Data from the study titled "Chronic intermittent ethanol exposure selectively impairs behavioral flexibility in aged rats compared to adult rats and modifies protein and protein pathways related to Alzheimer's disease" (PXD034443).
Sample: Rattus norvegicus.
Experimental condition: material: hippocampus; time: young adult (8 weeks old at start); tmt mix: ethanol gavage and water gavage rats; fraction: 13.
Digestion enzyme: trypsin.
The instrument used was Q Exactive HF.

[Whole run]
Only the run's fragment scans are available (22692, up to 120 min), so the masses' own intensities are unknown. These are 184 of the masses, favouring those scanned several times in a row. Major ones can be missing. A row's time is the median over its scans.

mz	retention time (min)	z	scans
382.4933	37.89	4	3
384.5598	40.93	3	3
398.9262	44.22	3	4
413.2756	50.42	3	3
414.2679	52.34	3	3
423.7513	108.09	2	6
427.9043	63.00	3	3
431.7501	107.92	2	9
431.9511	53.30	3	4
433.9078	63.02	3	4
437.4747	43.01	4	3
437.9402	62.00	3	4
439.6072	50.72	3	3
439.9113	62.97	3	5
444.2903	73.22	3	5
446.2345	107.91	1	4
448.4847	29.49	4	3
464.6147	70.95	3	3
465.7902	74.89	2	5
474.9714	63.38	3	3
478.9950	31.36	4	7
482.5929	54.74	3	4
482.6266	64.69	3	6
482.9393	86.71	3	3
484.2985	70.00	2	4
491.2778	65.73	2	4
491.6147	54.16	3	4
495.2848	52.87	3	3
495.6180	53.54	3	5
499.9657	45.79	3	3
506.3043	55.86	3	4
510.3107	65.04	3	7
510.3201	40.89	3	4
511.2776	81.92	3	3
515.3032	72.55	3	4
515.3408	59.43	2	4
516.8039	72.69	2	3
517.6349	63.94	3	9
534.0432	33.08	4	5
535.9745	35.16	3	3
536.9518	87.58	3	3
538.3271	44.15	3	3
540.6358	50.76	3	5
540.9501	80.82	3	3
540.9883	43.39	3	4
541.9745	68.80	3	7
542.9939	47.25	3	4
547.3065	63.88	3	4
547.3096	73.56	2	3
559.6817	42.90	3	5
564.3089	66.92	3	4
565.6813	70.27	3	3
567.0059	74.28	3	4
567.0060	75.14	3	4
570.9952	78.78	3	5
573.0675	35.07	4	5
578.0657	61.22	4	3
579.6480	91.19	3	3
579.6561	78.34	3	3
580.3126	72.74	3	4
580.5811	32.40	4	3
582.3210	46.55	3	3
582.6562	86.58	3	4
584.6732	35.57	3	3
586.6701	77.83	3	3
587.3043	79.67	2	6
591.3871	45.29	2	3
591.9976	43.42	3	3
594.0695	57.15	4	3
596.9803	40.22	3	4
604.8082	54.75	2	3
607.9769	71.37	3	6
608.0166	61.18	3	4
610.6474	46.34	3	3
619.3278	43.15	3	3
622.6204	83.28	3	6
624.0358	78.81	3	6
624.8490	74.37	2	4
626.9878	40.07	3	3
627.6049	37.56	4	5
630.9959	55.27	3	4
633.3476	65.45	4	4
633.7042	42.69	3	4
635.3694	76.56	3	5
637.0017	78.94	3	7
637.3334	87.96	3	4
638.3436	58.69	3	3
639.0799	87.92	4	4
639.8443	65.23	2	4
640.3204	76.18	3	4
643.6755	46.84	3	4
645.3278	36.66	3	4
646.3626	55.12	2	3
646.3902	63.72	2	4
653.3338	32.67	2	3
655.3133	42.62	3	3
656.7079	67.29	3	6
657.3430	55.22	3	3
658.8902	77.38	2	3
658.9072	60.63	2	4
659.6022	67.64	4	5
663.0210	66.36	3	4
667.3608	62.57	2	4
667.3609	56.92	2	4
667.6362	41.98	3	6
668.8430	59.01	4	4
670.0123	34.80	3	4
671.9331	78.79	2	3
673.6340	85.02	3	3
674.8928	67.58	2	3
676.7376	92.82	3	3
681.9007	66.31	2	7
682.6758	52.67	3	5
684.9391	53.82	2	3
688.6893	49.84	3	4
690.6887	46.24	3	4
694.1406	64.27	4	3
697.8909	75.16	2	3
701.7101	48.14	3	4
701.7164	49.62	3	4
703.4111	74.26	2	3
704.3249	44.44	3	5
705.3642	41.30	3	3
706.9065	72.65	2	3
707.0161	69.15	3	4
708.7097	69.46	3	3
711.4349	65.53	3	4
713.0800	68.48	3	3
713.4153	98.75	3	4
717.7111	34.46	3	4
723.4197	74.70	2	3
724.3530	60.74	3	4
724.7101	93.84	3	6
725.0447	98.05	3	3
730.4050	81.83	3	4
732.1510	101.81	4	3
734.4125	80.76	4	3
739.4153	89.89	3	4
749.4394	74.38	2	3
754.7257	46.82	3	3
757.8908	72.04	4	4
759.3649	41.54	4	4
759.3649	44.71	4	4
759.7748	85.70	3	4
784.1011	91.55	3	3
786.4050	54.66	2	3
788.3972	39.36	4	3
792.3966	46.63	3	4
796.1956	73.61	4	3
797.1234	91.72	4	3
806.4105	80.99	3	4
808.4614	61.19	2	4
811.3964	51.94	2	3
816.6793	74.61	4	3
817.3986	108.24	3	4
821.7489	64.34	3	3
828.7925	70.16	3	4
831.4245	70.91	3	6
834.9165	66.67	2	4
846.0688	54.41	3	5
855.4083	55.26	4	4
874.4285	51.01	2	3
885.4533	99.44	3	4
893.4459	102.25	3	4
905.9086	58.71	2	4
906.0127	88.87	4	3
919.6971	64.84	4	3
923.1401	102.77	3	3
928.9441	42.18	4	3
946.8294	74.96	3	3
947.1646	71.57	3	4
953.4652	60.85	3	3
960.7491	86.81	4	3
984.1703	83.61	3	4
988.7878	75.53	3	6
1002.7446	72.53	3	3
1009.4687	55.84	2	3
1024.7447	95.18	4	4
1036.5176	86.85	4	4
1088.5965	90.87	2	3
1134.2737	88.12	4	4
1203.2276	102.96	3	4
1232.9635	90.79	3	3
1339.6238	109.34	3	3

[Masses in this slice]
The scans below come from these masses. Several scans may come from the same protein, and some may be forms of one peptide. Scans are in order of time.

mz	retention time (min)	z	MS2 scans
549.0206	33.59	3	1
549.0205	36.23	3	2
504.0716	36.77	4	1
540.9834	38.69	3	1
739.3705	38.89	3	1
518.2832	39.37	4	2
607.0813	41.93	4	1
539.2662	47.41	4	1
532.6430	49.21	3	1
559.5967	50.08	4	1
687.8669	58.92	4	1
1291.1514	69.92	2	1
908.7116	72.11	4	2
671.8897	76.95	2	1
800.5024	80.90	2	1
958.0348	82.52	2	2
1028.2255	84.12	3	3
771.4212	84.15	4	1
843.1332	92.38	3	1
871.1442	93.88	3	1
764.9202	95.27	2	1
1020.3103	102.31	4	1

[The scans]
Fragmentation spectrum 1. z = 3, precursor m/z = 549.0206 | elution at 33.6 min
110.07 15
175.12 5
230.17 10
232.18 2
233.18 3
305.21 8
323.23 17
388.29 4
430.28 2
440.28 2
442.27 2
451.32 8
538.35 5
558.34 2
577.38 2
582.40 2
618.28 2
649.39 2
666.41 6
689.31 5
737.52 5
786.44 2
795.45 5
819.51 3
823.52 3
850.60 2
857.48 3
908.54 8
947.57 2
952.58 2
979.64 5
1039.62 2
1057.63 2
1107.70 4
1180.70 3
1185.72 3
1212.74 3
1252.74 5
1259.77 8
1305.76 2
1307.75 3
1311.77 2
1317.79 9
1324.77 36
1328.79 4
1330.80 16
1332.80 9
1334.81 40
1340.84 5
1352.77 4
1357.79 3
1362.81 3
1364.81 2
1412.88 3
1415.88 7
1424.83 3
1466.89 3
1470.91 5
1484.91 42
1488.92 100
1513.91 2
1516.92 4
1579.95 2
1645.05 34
Likeliest peptide: [TMTpro]-K[TMTpro]LEASGK[TMTpro]
Reliability: 75%
Alternative assignments: [TMTpro]-K[TMTpro]LEAGSK[TMTpro] [15%]
Fragment annotation (top candidate): 451.32 -> y1; 666.41 -> y4; 795.45 -> y5; 908.54 -> y6; 737.52 -> b1; 850.60 -> b2; 979.64 -> b3; 649.39 -> y4-NH3; 1645.05 -> parent; 305.21 -> intact tag

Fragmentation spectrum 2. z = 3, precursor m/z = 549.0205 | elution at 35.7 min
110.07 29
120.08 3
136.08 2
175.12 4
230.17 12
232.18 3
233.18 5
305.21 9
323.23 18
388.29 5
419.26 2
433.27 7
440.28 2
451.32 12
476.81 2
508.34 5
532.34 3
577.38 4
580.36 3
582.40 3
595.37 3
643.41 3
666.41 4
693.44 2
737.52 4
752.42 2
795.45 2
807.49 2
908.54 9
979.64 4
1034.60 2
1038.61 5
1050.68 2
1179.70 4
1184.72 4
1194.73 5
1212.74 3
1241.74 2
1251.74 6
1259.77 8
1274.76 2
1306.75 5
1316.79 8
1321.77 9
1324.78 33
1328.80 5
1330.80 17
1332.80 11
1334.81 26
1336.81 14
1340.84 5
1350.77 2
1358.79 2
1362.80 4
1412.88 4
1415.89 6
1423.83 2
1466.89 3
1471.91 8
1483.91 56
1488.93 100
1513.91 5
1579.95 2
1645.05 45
Likeliest peptide: [TMTpro]-K[TMTpro]LEASGK[TMTpro]
Reliability: 90%
Alternative assignments: -
Fragment annotation: 451.32 -> y1; 508.34 -> y2; 595.37 -> y3; 666.41 -> y4; 795.45 -> y5; 908.54 -> y6; 737.52 -> b1; 979.64 -> b3; 1050.68 -> b4; 1194.73 -> b6; 1645.05 -> parent; 305.21 -> intact tag

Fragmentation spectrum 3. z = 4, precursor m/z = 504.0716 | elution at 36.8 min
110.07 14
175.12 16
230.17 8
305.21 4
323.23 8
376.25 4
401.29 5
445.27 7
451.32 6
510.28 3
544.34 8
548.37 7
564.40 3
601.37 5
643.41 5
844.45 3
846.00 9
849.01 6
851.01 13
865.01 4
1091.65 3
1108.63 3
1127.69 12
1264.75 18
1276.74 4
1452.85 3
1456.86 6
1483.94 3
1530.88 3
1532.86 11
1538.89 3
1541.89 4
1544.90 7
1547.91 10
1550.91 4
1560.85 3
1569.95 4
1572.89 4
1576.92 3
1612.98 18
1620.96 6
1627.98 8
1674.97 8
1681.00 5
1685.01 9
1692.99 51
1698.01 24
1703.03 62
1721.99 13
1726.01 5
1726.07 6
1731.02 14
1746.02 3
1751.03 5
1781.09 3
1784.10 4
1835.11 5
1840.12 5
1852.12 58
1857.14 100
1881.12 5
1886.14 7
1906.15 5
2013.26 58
Likeliest peptide: [TMTpro]-K[TMTpro]K[TMTpro]NEAELLR
Reliability: 90%
Alternative assignments: -
Fragment annotation: 175.12 -> y1; 401.29 -> y3; 601.37 -> y5; 844.45 -> y7; 1276.74 -> y8; 1483.94 -> b5; 1612.98 -> b6; 1726.07 -> b7; 2013.26 -> parent; 305.21 -> intact tag

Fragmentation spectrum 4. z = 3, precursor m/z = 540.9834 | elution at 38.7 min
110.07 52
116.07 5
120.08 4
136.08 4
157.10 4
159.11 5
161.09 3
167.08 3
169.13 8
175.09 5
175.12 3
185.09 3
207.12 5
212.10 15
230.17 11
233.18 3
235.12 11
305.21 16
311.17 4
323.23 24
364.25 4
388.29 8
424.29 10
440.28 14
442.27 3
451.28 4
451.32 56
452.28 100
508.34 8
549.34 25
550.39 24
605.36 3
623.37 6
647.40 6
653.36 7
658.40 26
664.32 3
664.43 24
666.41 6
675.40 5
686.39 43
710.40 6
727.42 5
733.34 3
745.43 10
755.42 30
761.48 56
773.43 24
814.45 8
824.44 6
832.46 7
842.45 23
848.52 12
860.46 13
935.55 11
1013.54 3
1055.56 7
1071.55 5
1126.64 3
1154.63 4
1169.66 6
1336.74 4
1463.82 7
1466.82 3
Likeliest peptide: [TMTpro]-FPHSSPNVK[TMTpro]
Reliability: 99%
Alternative assignments: -
Fragment annotation: 451.32 -> y1; 550.39 -> y2; 664.43 -> y3; 761.48 -> y4; 848.52 -> y5; 935.55 -> y6; 1169.66 -> y8; 452.28 -> b1; 549.34 -> b2; 686.39 -> b3; 773.43 -> b4; 860.46 -> b5; 1071.55 -> b7; 647.40 -> y3-NH3; 755.42 -> b4-H2O; 842.45 -> b5-H2O; 424.29 -> a1; 658.40 -> a3; 745.43 -> a4; 832.46 -> a5; 157.10 -> int(SP-CO); 167.08 -> int(SP-H2O); 185.09 -> int(SP); 207.12 -> int(PH-CO); 212.10 -> int(PN); 235.12 -> int(PH); 311.17 -> int(PNV); 110.07 -> imm(H); 120.08 -> imm(F); 305.21 -> intact tag

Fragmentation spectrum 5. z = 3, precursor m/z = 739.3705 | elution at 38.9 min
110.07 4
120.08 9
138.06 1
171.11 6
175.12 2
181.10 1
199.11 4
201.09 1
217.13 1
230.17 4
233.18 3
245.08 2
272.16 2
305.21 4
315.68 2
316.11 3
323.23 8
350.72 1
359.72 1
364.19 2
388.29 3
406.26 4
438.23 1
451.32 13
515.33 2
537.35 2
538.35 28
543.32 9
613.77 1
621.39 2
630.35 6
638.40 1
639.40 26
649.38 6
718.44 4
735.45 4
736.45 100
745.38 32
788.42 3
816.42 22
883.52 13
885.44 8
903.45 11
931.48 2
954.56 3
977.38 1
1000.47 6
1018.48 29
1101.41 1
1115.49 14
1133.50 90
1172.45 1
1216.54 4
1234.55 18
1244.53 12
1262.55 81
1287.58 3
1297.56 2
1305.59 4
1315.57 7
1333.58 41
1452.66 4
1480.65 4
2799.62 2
Likeliest peptide: [TMTpro]-THSDASDDEAFPTSK[TMTpro]
Reliability: 99%
Alternative assignments: -
Fragment annotation: 451.32 -> y1; 538.35 -> y2; 639.40 -> y3; 736.45 -> y4; 883.52 -> y5; 954.56 -> y6; 406.26 -> b1; 543.32 -> b2; 272.16 -> b2^2+; 630.35 -> b3; 315.68 -> b3^2+; 745.38 -> b4; 816.42 -> b5; 903.45 -> b6; 1018.48 -> b7; 1133.50 -> b8; 1262.55 -> b9; 1333.58 -> b10; 1480.65 -> b11; 621.39 -> y3-H2O; 718.44 -> y4-H2O; 359.72 -> y4-H2O^2+; 364.19 -> b4-H2O^2+; 885.44 -> b6-H2O; 1000.47 -> b7-H2O; 1115.49 -> b8-H2O; 1244.53 -> b9-H2O; 1315.57 -> b10-H2O; 515.33 -> a2; 788.42 -> a5; 1234.55 -> a9; 1305.59 -> a10; 1452.66 -> a11; 171.11 -> int(PT-CO); 181.10 -> int(PT-H2O); 199.11 -> int(PT); 201.09 -> int(EA); 245.08 -> int(DE); 316.11 -> int(DEA); 110.07 -> imm(H); 120.08 -> imm(F); 305.21 -> intact tag

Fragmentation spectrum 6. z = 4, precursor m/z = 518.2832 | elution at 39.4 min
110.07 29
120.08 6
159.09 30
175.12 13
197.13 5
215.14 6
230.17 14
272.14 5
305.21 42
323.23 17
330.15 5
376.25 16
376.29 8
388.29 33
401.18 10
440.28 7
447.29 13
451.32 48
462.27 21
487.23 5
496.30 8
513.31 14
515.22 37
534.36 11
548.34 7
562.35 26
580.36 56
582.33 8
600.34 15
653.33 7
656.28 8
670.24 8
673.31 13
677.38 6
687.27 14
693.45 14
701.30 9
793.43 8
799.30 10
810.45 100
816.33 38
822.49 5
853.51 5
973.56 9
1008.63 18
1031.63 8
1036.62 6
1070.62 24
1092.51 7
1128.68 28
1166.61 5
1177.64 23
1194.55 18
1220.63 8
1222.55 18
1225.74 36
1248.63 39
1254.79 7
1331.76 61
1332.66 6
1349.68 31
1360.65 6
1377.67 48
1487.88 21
Likeliest peptide: RDENWDK[TMTpro]EIEK[TMTpro]
Reliability: 99%
Alternative assignments: -
Fragment annotation: 451.32 -> y1; 580.36 -> y2; 693.45 -> y3; 822.49 -> y4; 1254.79 -> y5; 272.14 -> b2; 401.18 -> b3; 515.22 -> b4; 701.30 -> b5; 816.33 -> b6; 1248.63 -> b7; 1377.67 -> b8; 562.35 -> y2-H2O; 799.30 -> b6-NH3; 1360.65 -> b8-NH3; 487.23 -> a4; 673.31 -> a5; 1220.63 -> a7; 1349.68 -> a8; 677.38 -> int(DK[TMTpro]E); 159.09 -> imm(W); 305.21 -> intact tag

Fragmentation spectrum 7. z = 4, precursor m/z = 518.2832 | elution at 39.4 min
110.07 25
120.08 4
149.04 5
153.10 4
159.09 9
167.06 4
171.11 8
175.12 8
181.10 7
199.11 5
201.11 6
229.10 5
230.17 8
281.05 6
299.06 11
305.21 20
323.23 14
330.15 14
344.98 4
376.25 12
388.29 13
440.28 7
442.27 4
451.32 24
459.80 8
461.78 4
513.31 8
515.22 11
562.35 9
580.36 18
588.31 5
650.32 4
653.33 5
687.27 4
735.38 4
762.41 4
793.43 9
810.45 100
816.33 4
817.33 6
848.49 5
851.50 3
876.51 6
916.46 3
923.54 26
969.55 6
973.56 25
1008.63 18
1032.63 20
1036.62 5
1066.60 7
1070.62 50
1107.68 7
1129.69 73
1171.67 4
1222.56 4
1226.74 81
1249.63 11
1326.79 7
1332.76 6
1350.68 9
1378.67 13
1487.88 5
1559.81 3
The same precursor as scan 6 and at about the same time. Shared peaks include scan 6's b4, b6, y1 and y2.
Likeliest peptide: RDENWDK[TMTpro]EIEK[TMTpro]
Reliability: 75%
Alternative assignments: -
Fragment annotation: 451.32 -> y1; 580.36 -> y2; 515.22 -> b4; 816.33 -> b6; 562.35 -> y2-H2O; 159.09 -> imm(W); 305.21 -> intact tag

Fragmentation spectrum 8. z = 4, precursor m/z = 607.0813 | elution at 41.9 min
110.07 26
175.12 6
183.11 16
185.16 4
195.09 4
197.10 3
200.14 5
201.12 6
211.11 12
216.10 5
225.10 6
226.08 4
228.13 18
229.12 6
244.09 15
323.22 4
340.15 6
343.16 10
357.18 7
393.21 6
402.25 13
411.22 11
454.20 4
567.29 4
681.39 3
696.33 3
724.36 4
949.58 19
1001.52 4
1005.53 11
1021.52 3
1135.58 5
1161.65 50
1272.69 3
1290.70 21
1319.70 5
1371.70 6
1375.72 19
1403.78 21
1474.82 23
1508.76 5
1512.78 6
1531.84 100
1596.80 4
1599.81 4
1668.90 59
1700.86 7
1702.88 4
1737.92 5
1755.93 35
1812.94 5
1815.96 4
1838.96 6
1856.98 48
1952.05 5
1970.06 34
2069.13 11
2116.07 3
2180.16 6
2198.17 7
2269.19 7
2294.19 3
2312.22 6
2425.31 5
Likeliest peptide: LNEVITSHGAIEPDK[TMTpro]DNIR
Reliability: 99%
Alternative assignments: -
Fragment annotation: 175.12 -> y1; 402.25 -> y3; 949.58 -> y5; 1161.65 -> y7; 1290.70 -> y8; 1403.78 -> y9; 1474.82 -> y10; 1531.84 -> y11; 1668.90 -> y12; 1755.93 -> y13; 1856.98 -> y14; 1970.06 -> y15; 2069.13 -> y16; 2198.17 -> y17; 2312.22 -> y18; 228.13 -> b2; 357.18 -> b3; 1272.69 -> y8-H2O; 1737.92 -> y13-H2O; 1838.96 -> y14-H2O; 1952.05 -> y15-H2O; 2180.16 -> y17-H2O; 2294.19 -> y18-H2O; 211.11 -> b2-NH3; 340.15 -> b3-NH3; 200.14 -> a2; 2425.31 -> parent; 195.09 -> int(HG); 197.10 -> int(SH-CO); 201.12 -> int(EV-CO); 216.10 -> int(NE-CO); 225.10 -> int(SH); 226.08 -> int(NE-H2O); 229.12 -> int(EV); 244.09 -> int(NE); 343.16 -> int(NEV); 411.22 -> int(AIEP); 110.07 -> imm(H)

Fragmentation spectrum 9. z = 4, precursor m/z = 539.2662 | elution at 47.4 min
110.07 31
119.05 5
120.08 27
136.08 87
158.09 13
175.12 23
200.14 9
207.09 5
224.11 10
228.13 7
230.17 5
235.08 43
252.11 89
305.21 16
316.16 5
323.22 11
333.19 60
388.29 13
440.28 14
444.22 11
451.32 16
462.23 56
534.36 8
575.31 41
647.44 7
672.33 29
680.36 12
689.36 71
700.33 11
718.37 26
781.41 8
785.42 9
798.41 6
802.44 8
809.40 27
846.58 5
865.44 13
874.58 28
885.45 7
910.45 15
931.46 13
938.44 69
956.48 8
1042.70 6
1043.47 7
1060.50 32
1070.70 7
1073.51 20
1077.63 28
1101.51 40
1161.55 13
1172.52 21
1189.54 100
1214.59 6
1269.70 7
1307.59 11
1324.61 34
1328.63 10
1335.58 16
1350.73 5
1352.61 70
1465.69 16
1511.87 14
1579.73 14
Likeliest peptide: [TMTpro]-NHPDYEEYINLEGTR
Reliability: 99%
Alternative assignments: -
Fragment annotation: 175.12 -> y1; 333.19 -> y3; 462.23 -> y4; 575.31 -> y5; 689.36 -> y6; 802.44 -> y7; 931.46 -> b5; 1060.50 -> b6; 1189.54 -> b7; 1352.61 -> b8; 1465.69 -> b9; 1579.73 -> b10; 158.09 -> y1-NH3; 316.16 -> y3-NH3; 444.22 -> y4-H2O; 672.33 -> y6-NH3; 785.42 -> y7-NH3; 1043.47 -> b6-NH3; 1172.52 -> b7-NH3; 1335.58 -> b8-NH3; 1161.55 -> a7; 1324.61 -> a8; 200.14 -> int(IN-CO); 228.13 -> int(IN); 110.07 -> imm(H); 136.08 -> imm(Y); 305.21 -> intact tag

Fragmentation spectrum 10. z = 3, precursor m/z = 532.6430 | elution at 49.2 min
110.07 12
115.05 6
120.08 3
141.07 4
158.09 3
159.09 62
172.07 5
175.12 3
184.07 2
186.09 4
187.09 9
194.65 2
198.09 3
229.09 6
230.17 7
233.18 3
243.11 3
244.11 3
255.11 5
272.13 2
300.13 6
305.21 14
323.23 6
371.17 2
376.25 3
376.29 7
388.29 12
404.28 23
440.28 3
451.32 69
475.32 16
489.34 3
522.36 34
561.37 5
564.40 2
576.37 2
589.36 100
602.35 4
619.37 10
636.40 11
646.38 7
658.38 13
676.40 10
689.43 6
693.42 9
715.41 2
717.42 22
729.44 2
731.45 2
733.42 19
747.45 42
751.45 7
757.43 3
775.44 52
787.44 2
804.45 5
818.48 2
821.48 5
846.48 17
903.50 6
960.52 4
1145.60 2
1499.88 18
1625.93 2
Likeliest peptide: [TMTpro]-VAGGWAGGNAK[TMTpro]
Reliability: 99%
Alternative assignments: -
Fragment annotation: 451.32 -> y1; 522.36 -> y2; 636.40 -> y3; 693.42 -> y4; 821.48 -> y6; 404.28 -> b1; 475.32 -> b2; 589.36 -> b4; 775.44 -> b5; 846.48 -> b6; 903.50 -> b7; 960.52 -> b8; 1145.60 -> b10; 619.37 -> y3-NH3; 676.40 -> y4-NH3; 733.42 -> y5-NH3; 804.45 -> y6-NH3; 757.43 -> b5-H2O; 376.29 -> a1; 561.37 -> a4; 747.45 -> a5; 818.48 -> a6; 115.05 -> int(GG); 158.09 -> int(NA-CO); 172.07 -> int(GN); 186.09 -> int(NA); 229.09 -> int(GGN); 243.11 -> int(GNA); 244.11 -> int(GW); 300.13 -> int(AGGN); 159.09 -> imm(W); 305.21 -> intact tag

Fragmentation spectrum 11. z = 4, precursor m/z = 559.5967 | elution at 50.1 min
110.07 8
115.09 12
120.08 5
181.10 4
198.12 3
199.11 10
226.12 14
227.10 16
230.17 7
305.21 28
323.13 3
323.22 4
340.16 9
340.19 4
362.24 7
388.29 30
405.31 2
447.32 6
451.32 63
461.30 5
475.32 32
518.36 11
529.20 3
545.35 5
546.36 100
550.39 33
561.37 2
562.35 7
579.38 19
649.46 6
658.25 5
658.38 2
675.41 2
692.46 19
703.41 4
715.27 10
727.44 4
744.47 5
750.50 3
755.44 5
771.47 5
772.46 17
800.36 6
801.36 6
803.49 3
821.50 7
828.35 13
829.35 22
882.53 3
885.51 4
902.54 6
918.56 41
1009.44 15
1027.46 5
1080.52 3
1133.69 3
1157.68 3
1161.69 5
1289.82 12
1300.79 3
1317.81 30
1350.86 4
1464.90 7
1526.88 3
Likeliest peptide: [TMTpro]-GLAPQNK[TMTpro]PELQK[TMTpro]
Reliability: 99%
Alternative assignments: -
Fragment annotation: 451.32 -> y1; 579.38 -> y2; 692.46 -> y3; 821.50 -> y4; 918.56 -> y5; 1350.86 -> y6; 1464.90 -> y7; 362.24 -> b1; 475.32 -> b2; 546.36 -> b3; 771.47 -> b5; 885.51 -> b6; 1317.81 -> b7; 772.46 -> b9^2+; 561.37 -> y2-H2O; 562.35 -> y2-NH3; 803.49 -> y4-H2O; 1300.79 -> b7-NH3; 1526.88 -> b9-NH3; 447.32 -> a2; 518.36 -> a3; 1289.82 -> a7; 198.12 -> int(PQ-CO); 199.11 -> int(PE-CO); 226.12 -> int(PQ); 227.10 -> int(PE); 340.16 -> int(PQN); 340.19 -> int(PEL); 675.41 -> int(QNK[TMTpro]); 305.21 -> intact tag

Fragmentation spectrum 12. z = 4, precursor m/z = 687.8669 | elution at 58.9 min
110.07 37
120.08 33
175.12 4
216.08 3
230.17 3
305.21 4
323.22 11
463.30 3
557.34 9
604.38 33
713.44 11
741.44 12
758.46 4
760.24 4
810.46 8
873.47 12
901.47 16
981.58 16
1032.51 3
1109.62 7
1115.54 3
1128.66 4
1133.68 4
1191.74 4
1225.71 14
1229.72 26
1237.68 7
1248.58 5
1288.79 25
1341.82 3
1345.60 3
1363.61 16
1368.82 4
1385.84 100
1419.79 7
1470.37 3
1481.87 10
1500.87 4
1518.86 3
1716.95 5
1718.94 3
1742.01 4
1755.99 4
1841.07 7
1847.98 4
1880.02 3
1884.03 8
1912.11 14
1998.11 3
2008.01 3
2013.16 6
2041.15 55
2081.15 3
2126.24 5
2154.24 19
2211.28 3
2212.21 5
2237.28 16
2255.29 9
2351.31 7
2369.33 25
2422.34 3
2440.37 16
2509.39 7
Likeliest peptide: [TMTpro]-WLHC[Carbamidomethyl]MTDDPPTTK[TMTpro]PLTAR
Reliability: 99%
Alternative assignments: -
Fragment annotation: 175.12 -> y1; 557.34 -> y5; 1191.74 -> y8; 1288.79 -> y9; 1385.84 -> y10; 1500.87 -> y11; 1716.95 -> y13; 1847.98 -> y14; 2008.01 -> y15; 604.38 -> b2; 741.44 -> b3; 901.47 -> b4; 1032.51 -> b5; 1248.58 -> b7; 1363.61 -> b8; 1368.82 -> y10-NH3; 1115.54 -> b6-H2O; 1345.60 -> b8-H2O; 463.30 -> a1; 713.44 -> a3; 873.47 -> a4; 110.07 -> imm(H); 305.21 -> intact tag

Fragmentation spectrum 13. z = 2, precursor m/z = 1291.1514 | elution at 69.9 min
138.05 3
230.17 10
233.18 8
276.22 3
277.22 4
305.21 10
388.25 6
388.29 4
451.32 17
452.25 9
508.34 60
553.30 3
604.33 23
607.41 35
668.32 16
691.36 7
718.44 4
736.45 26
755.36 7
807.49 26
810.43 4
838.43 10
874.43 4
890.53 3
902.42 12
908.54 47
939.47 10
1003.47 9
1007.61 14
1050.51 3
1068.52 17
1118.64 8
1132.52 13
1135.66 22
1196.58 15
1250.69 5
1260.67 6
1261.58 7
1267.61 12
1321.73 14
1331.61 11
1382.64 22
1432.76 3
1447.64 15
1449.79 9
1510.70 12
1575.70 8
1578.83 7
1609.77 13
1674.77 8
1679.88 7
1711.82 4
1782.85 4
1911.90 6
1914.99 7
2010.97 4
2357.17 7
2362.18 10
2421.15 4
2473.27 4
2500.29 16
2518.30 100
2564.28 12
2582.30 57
Likeliest peptide: [TMTpro]-M[Oxidation]TDSFTEQADQVTAEVGK[TMTpro]
Reliability: 99%
Alternative assignments: -
Fragment annotation: 451.32 -> y1; 508.34 -> y2; 607.41 -> y3; 736.45 -> y4; 807.49 -> y5; 908.54 -> y6; 1007.61 -> y7; 1135.66 -> y8; 1250.69 -> y9; 1321.73 -> y10; 1449.79 -> y11; 1578.83 -> y12; 1679.88 -> y13; 452.25 -> b1; 553.30 -> b2; 668.32 -> b3; 755.36 -> b4; 902.42 -> b5; 1003.47 -> b6; 1132.52 -> b7; 1331.61 -> b9; 718.44 -> y4-H2O; 890.53 -> y6-H2O; 1118.64 -> y8-NH3; 1432.76 -> y11-NH3; 604.33 -> b3-CH4SO; 691.36 -> b4-CH4SO; 838.43 -> b5-CH4SO; 939.47 -> b6-CH4SO; 1068.52 -> b7-CH4SO; 1196.58 -> b8-CH4SO; 1267.61 -> b9-CH4SO; 1382.64 -> b10-CH4SO; 1510.70 -> b11-CH4SO; 1609.77 -> b12-CH4SO; 874.43 -> a5; 305.21 -> intact tag

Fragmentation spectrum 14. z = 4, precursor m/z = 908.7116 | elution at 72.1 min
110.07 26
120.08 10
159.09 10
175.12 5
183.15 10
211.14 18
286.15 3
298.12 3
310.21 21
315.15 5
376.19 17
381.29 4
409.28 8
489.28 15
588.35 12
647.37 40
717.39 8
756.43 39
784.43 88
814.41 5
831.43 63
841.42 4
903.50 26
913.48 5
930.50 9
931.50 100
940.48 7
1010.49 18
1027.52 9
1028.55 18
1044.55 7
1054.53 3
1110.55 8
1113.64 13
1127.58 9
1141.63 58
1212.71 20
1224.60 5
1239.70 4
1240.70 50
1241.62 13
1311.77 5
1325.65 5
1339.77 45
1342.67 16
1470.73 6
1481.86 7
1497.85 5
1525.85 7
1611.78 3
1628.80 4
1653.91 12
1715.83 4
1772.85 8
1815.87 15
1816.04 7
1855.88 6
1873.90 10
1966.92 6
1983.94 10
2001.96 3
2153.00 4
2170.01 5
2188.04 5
Likeliest peptide: unassigned

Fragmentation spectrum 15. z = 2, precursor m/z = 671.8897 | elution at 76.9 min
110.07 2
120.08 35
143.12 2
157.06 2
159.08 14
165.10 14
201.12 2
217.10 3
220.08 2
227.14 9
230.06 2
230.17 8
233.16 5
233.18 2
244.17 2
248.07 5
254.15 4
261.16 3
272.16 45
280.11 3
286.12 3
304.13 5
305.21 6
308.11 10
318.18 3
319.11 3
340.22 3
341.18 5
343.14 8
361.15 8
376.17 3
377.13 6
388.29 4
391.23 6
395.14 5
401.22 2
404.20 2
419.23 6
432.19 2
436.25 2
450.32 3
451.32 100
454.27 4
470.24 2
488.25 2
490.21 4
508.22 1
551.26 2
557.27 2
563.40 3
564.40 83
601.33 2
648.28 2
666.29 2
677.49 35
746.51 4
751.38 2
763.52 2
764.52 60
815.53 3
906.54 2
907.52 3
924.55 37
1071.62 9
Likeliest peptide: TGLFC[Carbamidomethyl]SLIK[TMTpro]
Reliability: 99%
Alternative assignments: -
Fragment annotation: 451.32 -> y1; 564.40 -> y2; 677.49 -> y3; 764.52 -> y4; 924.55 -> y5; 1071.62 -> y6; 159.08 -> b2; 272.16 -> b3; 419.23 -> b4; 666.29 -> b6; 746.51 -> y4-H2O; 906.54 -> y5-H2O; 907.52 -> y5-NH3; 454.27 -> y5-NH3^2+; 254.15 -> b3-H2O; 401.22 -> b4-H2O; 648.28 -> b6-H2O; 244.17 -> a3; 391.23 -> a4; 201.12 -> int(SL); 220.08 -> int(C[Carbamidomethyl]S-CO); 230.06 -> int(C[Carbamidomethyl]S-H2O); 233.16 -> int(LF-CO); 248.07 -> int(C[Carbamidomethyl]S); 261.16 -> int(LF); 280.11 -> int(FC[Carbamidomethyl]-CO); 308.11 -> int(FC[Carbamidomethyl]); 318.18 -> int(GLF); 343.14 -> int(C[Carbamidomethyl]SL-H2O); 361.15 -> int(C[Carbamidomethyl]SL); 377.13 -> int(FC[Carbamidomethyl]S-H2O); 395.14 -> int(FC[Carbamidomethyl]S); 508.22 -> int(LFC[Carbamidomethyl]S); 120.08 -> imm(F); 305.21 -> intact tag

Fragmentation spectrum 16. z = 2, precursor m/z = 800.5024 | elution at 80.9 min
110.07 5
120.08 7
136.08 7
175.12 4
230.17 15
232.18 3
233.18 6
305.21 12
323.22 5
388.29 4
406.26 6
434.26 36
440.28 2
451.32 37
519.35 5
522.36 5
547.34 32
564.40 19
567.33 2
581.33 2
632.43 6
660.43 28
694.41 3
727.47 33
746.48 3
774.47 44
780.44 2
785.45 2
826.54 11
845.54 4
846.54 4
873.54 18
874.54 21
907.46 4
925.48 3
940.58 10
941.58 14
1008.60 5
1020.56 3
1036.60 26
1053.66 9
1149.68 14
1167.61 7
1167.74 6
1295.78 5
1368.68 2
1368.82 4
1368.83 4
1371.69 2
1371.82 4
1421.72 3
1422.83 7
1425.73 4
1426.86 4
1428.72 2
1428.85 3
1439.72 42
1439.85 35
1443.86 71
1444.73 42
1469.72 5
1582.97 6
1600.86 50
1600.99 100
Likeliest peptide: [TMTpro]-ELINVYLK[TMTpro]
Reliability: 99%
Alternative assignments: -
Fragment annotation: 451.32 -> y1; 564.40 -> y2; 727.47 -> y3; 826.54 -> y4; 940.58 -> y5; 1053.66 -> y6; 434.26 -> b1; 547.34 -> b2; 660.43 -> b3; 774.47 -> b4; 873.54 -> b5; 1036.60 -> b6; 1149.68 -> b7; 406.26 -> a1; 519.35 -> a2; 632.43 -> a3; 746.48 -> a4; 845.54 -> a5; 1008.60 -> a6; 440.28 -> int(LINV); 136.08 -> imm(Y); 305.21 -> intact tag

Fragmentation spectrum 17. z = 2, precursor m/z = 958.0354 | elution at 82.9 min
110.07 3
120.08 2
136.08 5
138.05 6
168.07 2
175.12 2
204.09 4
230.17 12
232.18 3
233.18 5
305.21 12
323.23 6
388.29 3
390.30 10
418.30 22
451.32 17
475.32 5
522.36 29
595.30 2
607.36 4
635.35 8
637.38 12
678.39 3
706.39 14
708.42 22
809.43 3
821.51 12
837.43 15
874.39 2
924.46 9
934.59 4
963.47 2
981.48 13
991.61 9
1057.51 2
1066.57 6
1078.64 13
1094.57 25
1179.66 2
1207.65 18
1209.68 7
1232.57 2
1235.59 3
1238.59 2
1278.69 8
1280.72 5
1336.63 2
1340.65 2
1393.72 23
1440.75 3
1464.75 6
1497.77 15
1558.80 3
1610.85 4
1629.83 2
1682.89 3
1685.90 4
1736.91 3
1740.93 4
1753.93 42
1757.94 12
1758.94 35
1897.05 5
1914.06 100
Likeliest peptide: [TMTpro]-IGC[Carbamidomethyl]AMSGLIADAK[TMTpro]
Reliability: 99%
Alternative assignments: -
Fragment annotation: 451.32 -> y1; 522.36 -> y2; 637.38 -> y3; 708.42 -> y4; 821.51 -> y5; 934.59 -> y6; 991.61 -> y7; 1078.64 -> y8; 1209.68 -> y9; 1280.72 -> y10; 1440.75 -> y11; 1497.77 -> y12; 418.30 -> b1; 475.32 -> b2; 635.35 -> b3; 706.39 -> b4; 837.43 -> b5; 924.46 -> b6; 981.48 -> b7; 1094.57 -> b8; 1207.65 -> b9; 1278.69 -> b10; 1393.72 -> b11; 1464.75 -> b12; 963.47 -> b7-H2O; 390.30 -> a1; 607.36 -> a3; 678.39 -> a4; 809.43 -> a5; 1066.57 -> a8; 1179.66 -> a9; 305.21 -> intact tag

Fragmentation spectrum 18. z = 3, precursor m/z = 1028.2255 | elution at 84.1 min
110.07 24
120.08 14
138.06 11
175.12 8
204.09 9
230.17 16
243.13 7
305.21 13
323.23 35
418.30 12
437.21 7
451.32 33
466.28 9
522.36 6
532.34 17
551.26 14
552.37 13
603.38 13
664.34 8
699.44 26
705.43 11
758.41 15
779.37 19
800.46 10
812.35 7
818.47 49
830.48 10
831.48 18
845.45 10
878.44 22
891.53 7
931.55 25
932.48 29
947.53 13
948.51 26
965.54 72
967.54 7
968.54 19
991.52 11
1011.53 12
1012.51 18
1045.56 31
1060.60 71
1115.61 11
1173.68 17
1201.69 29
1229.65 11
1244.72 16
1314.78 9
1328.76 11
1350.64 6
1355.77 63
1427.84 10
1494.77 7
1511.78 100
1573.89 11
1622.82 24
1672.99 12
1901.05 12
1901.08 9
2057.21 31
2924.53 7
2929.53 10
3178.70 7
Likeliest peptide: [TMTpro]-LNATNIELATVQPGQNFHMFTK[TMTpro]
Reliability: 99%
Alternative assignments: -
Fragment annotation: 451.32 -> y1; 552.37 -> y2; 699.44 -> y3; 830.48 -> y4; 967.54 -> y5; 418.30 -> b1; 532.34 -> b2; 603.38 -> b3; 818.47 -> b5; 931.55 -> b6; 1060.60 -> b7; 1173.68 -> b8; 1244.72 -> b9; 800.46 -> b5-H2O; 110.07 -> imm(H); 120.08 -> imm(F); 305.21 -> intact tag

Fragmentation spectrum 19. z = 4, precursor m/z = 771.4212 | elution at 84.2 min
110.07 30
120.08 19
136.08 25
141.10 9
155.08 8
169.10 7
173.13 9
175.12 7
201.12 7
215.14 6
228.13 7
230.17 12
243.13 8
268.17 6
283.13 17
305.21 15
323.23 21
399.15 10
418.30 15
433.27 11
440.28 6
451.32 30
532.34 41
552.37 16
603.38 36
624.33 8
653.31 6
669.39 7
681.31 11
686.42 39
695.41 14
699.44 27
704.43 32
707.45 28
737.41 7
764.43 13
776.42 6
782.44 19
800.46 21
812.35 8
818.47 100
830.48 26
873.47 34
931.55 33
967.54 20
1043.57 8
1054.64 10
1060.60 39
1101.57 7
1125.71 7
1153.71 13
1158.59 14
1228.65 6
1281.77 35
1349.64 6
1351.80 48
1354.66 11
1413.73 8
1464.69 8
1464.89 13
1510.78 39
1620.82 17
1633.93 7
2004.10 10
The same neutral mass as scan 18, at another charge and at about the same time. The peaks in common include scan 18's b5, b6, b7, y1, y2, y3, y4 and y5.
Likeliest peptide: [TMTpro]-LNATNIELATVQPGQNFHMFTK[TMTpro]
Reliability: 99%
Alternative assignments: -
Fragment annotation: 451.32 -> y1; 552.37 -> y2; 699.44 -> y3; 830.48 -> y4; 967.54 -> y5; 1228.65 -> y7; 1413.73 -> y9; 1510.78 -> y10; 418.30 -> b1; 532.34 -> b2; 603.38 -> b3; 704.43 -> b4; 818.47 -> b5; 931.55 -> b6; 1060.60 -> b7; 1620.82 -> y11-H2O; 686.42 -> b4-H2O; 800.46 -> b5-H2O; 1043.57 -> b7-NH3; 155.08 -> int(PG); 173.13 -> int(TV-CO); 201.12 -> int(TV); 215.14 -> int(IE-CO); 228.13 -> int(NI); 243.13 -> int(IE); 681.31 -> int(PGQNFH); 110.07 -> imm(H); 120.08 -> imm(F); 305.21 -> intact tag

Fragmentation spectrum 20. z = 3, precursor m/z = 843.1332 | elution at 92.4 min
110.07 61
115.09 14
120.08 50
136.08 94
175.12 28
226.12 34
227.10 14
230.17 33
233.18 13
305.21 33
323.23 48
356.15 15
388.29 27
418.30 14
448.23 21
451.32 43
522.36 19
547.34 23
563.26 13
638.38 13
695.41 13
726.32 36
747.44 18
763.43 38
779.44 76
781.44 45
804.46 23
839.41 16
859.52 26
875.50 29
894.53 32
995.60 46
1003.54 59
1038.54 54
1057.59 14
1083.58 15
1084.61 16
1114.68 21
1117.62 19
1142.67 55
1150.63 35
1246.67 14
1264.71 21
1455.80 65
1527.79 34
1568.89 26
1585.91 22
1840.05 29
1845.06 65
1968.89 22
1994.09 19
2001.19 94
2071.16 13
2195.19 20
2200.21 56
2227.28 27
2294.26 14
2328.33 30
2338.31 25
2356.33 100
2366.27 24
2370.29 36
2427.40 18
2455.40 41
Likeliest peptide: [TMTpro]-GYIGLDDILLFSHPC[Carbamidomethyl]AK[TMTpro]
Reliability: 99%
Alternative assignments: -
Fragment annotation: 451.32 -> y1; 522.36 -> y2; 779.44 -> y4; 1003.54 -> y6; 1083.58 -> y16^2+; 638.38 -> b3; 695.41 -> b4; 1038.54 -> b7; 1264.71 -> b9; 110.07 -> imm(H); 120.08 -> imm(F); 136.08 -> imm(Y); 305.21 -> intact tag

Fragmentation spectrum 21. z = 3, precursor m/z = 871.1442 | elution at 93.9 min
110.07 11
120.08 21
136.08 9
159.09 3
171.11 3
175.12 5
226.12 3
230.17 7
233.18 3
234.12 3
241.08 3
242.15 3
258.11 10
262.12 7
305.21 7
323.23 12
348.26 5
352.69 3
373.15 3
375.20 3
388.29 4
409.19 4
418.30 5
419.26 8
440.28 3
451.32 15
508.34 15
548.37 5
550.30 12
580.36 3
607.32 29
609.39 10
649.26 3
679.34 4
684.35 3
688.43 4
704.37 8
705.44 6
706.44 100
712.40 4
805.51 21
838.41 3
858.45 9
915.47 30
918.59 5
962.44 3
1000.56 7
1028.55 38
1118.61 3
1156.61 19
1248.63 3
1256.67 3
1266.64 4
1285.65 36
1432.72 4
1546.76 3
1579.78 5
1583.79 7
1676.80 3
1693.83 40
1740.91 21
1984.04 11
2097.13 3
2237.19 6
Likeliest peptide: [TMTpro]-NMGPPGGLQEFNFIVPTGK[TMTpro]
Reliability: 99%
Alternative assignments: -
Fragment annotation: 451.32 -> y1; 508.34 -> y2; 609.39 -> y3; 706.44 -> y4; 805.51 -> y5; 918.59 -> y6; 419.26 -> b1; 550.30 -> b2; 607.32 -> b3; 704.37 -> b4; 858.45 -> b6; 915.47 -> b7; 1028.55 -> b8; 1156.61 -> b9; 1285.65 -> b10; 1432.72 -> b11; 1546.76 -> b12; 1693.83 -> b13; 688.43 -> y4-H2O; 1676.80 -> b13-NH3; 1000.56 -> a8; 171.11 -> int(GL); 234.12 -> int(FN-CO); 242.15 -> int(LQ); 258.11 -> int(QE); 262.12 -> int(FN); 375.20 -> int(NFI); 409.19 -> int(FNF); 120.08 -> imm(F); 305.21 -> intact tag

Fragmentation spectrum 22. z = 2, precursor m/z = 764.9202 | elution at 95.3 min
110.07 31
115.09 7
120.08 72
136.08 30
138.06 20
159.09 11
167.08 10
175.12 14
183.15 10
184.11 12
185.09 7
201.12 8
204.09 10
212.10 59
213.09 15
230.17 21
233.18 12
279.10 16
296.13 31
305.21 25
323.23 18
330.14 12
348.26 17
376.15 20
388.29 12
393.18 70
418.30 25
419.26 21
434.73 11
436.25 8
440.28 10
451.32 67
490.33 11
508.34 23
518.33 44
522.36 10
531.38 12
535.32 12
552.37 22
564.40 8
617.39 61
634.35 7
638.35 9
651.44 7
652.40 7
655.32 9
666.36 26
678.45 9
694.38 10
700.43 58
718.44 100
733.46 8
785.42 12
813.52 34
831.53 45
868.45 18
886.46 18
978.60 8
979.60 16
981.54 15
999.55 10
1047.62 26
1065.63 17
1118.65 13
Likeliest peptide: [TMTpro]-NVVTIFSAPNY
Reliability: 99%
Alternative assignments: -
Fragment annotation: 296.13 -> y2; 393.18 -> y3; 419.26 -> b1; 518.33 -> b2; 617.39 -> b3; 718.44 -> b4; 831.53 -> b5; 978.60 -> b6; 1065.63 -> b7; 279.10 -> y2-NH3; 376.15 -> y3-NH3; 700.43 -> b4-H2O; 813.52 -> b5-H2O; 1047.62 -> b7-H2O; 1118.65 -> b8-H2O; 490.33 -> a2; 184.11 -> int(PN-CO); 201.12 -> int(VT); 212.10 -> int(PN); 120.08 -> imm(F); 136.08 -> imm(Y); 305.21 -> intact tag

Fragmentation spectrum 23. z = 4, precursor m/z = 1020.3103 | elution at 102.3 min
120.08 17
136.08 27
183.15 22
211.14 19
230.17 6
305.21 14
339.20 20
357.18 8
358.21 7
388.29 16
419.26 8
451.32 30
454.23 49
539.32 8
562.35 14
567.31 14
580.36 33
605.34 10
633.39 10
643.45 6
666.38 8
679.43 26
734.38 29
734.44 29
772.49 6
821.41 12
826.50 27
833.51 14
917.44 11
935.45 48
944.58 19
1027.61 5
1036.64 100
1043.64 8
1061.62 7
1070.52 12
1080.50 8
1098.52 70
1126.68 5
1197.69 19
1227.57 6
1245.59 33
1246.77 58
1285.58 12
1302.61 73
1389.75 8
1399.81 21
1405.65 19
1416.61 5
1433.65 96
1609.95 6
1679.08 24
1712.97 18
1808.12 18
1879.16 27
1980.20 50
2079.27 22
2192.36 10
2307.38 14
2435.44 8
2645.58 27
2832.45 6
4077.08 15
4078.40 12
Likeliest peptide: [TMTpro]-NWESNYFGMPLQDLVTAEK[TMTpro]PIPLFVEK[TMTpro]
Reliability: 99%
Alternative assignments: -
Fragment annotation: 451.32 -> y1; 580.36 -> y2; 679.43 -> y3; 826.50 -> y4; 1036.64 -> y6; 1246.77 -> y8; 1679.08 -> y9; 1808.12 -> y10; 1879.16 -> y11; 1980.20 -> y12; 2079.27 -> y13; 2192.36 -> y14; 2307.38 -> y15; 2435.44 -> y16; 2645.58 -> y18; 419.26 -> b1; 605.34 -> b2; 734.38 -> b3; 821.41 -> b4; 935.45 -> b5; 1098.52 -> b6; 1245.59 -> b7; 1302.61 -> b8; 1433.65 -> b9; 2832.45 -> b19; 562.35 -> y2-H2O; 917.44 -> b5-H2O; 1080.50 -> b6-H2O; 1227.57 -> b7-H2O; 1285.58 -> b8-NH3; 1416.61 -> b9-NH3; 1070.52 -> a6; 1405.65 -> a9; 183.15 -> int(PL-CO); 211.14 -> int(PL); 339.20 -> int(PLQ); 357.18 -> int(LQD); 358.21 -> int(PLF); 454.23 -> int(PLQD); 567.31 -> int(PLQDL); 633.39 -> int(AEK[TMTpro]); 643.45 -> int(K[TMTpro]PI); 666.38 -> int(PLQDLV); 734.44 -> int(TAEK[TMTpro]); 772.49 -> int(EK[TMTpro]PI); 120.08 -> imm(F); 136.08 -> imm(Y); 305.21 -> intact tag

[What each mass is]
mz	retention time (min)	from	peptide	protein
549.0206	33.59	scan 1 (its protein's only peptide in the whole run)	[TMTpro]-K[TMTpro]LEASGK[TMTpro] (uncertain)	Cactin, if the peptide is right (rests on one peptide)
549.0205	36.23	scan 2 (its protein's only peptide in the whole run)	[TMTpro]-K[TMTpro]LEASGK[TMTpro]	Cactin (rests on one peptide)
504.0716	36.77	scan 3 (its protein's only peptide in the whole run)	[TMTpro]-K[TMTpro]K[TMTpro]NEAELLR	Lzts1 (rests on one peptide)
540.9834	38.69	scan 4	[TMTpro]-FPHSSPNVK[TMTpro]	Dgkb
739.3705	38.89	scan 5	[TMTpro]-THSDASDDEAFPTSK[TMTpro]	Arhgap5
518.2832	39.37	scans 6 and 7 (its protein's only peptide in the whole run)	RDENWDK[TMTpro]EIEK[TMTpro]	Syap1 (rests on one peptide)
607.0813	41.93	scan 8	LNEVITSHGAIEPDK[TMTpro]DNIR	Nmt2
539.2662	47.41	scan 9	[TMTpro]-NHPDYEEYINLEGTR	Arhgap5
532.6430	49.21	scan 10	[TMTpro]-VAGGWAGGNAK[TMTpro]	Qdpr
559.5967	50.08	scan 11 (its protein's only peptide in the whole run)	[TMTpro]-GLAPQNK[TMTpro]PELQK[TMTpro]	Fam107b (rests on one peptide)
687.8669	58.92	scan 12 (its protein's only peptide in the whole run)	[TMTpro]-WLHC[Carbamidomethyl]MTDDPPTTK[TMTpro]PLTAR	Ndufa12 (rests on one peptide)
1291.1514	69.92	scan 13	[TMTpro]-M[Oxidation]TDSFTEQADQVTAEVGK[TMTpro]	Qdpr
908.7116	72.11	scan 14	unassigned	-
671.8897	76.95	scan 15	TGLFC[Carbamidomethyl]SLIK[TMTpro]	Dgkb
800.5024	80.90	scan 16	[TMTpro]-ELINVYLK[TMTpro]	Nmt2
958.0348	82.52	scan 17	[TMTpro]-IGC[Carbamidomethyl]AMSGLIADAK[TMTpro]	Psma5
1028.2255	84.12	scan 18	[TMTpro]-LNATNIELATVQPGQNFHMFTK[TMTpro]	Psma5
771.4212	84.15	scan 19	[TMTpro]-LNATNIELATVQPGQNFHMFTK[TMTpro]	Psma5
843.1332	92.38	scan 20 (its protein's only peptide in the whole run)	[TMTpro]-GYIGLDDILLFSHPC[Carbamidomethyl]AK[TMTpro]	Ptpru (rests on one peptide)
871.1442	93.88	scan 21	[TMTpro]-NMGPPGGLQEFNFIVPTGK[TMTpro]	Fubp1
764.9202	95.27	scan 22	[TMTpro]-NVVTIFSAPNY	Ppp2ca (or a close relative)
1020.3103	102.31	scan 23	[TMTpro]-NWESNYFGMPLQDLVTAEK[TMTpro]PIPLFVEK[TMTpro]	Arhgap5

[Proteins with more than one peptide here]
- Scans 4 and 15: 2 peptides of Diacylglycerol kinase beta (Dgkb, P49621). These scans cover residues 91-99 and 785-793 of its 801 residues.
- Scans 5, 9 and 23: 3 peptides of Rho GTPase-activating protein 5 (Arhgap5, A6HBI5). These scans cover residues 299-313, 1172-1186 and 1255-1281 of its 1503 residues.
- Scans 8 and 16: 2 peptides of Glycylpeptide N-tetradecanoyltransferase (Nmt2, A0A8I5ZLL5). These scans cover residues 161-179 and 384-391 of its 529 residues.
- Scans 10 and 13: 2 peptides of Dihydropteridine reductase (Qdpr, P11348). These scans cover residues 53-70 and 83-93 of its 241 residues.
- Scans 17, 18 and 19: 2 peptides of Proteasome subunit alpha type-5 (Psma5, P34064). These scans cover residues 74-86 and 210-231 of its 241 residues.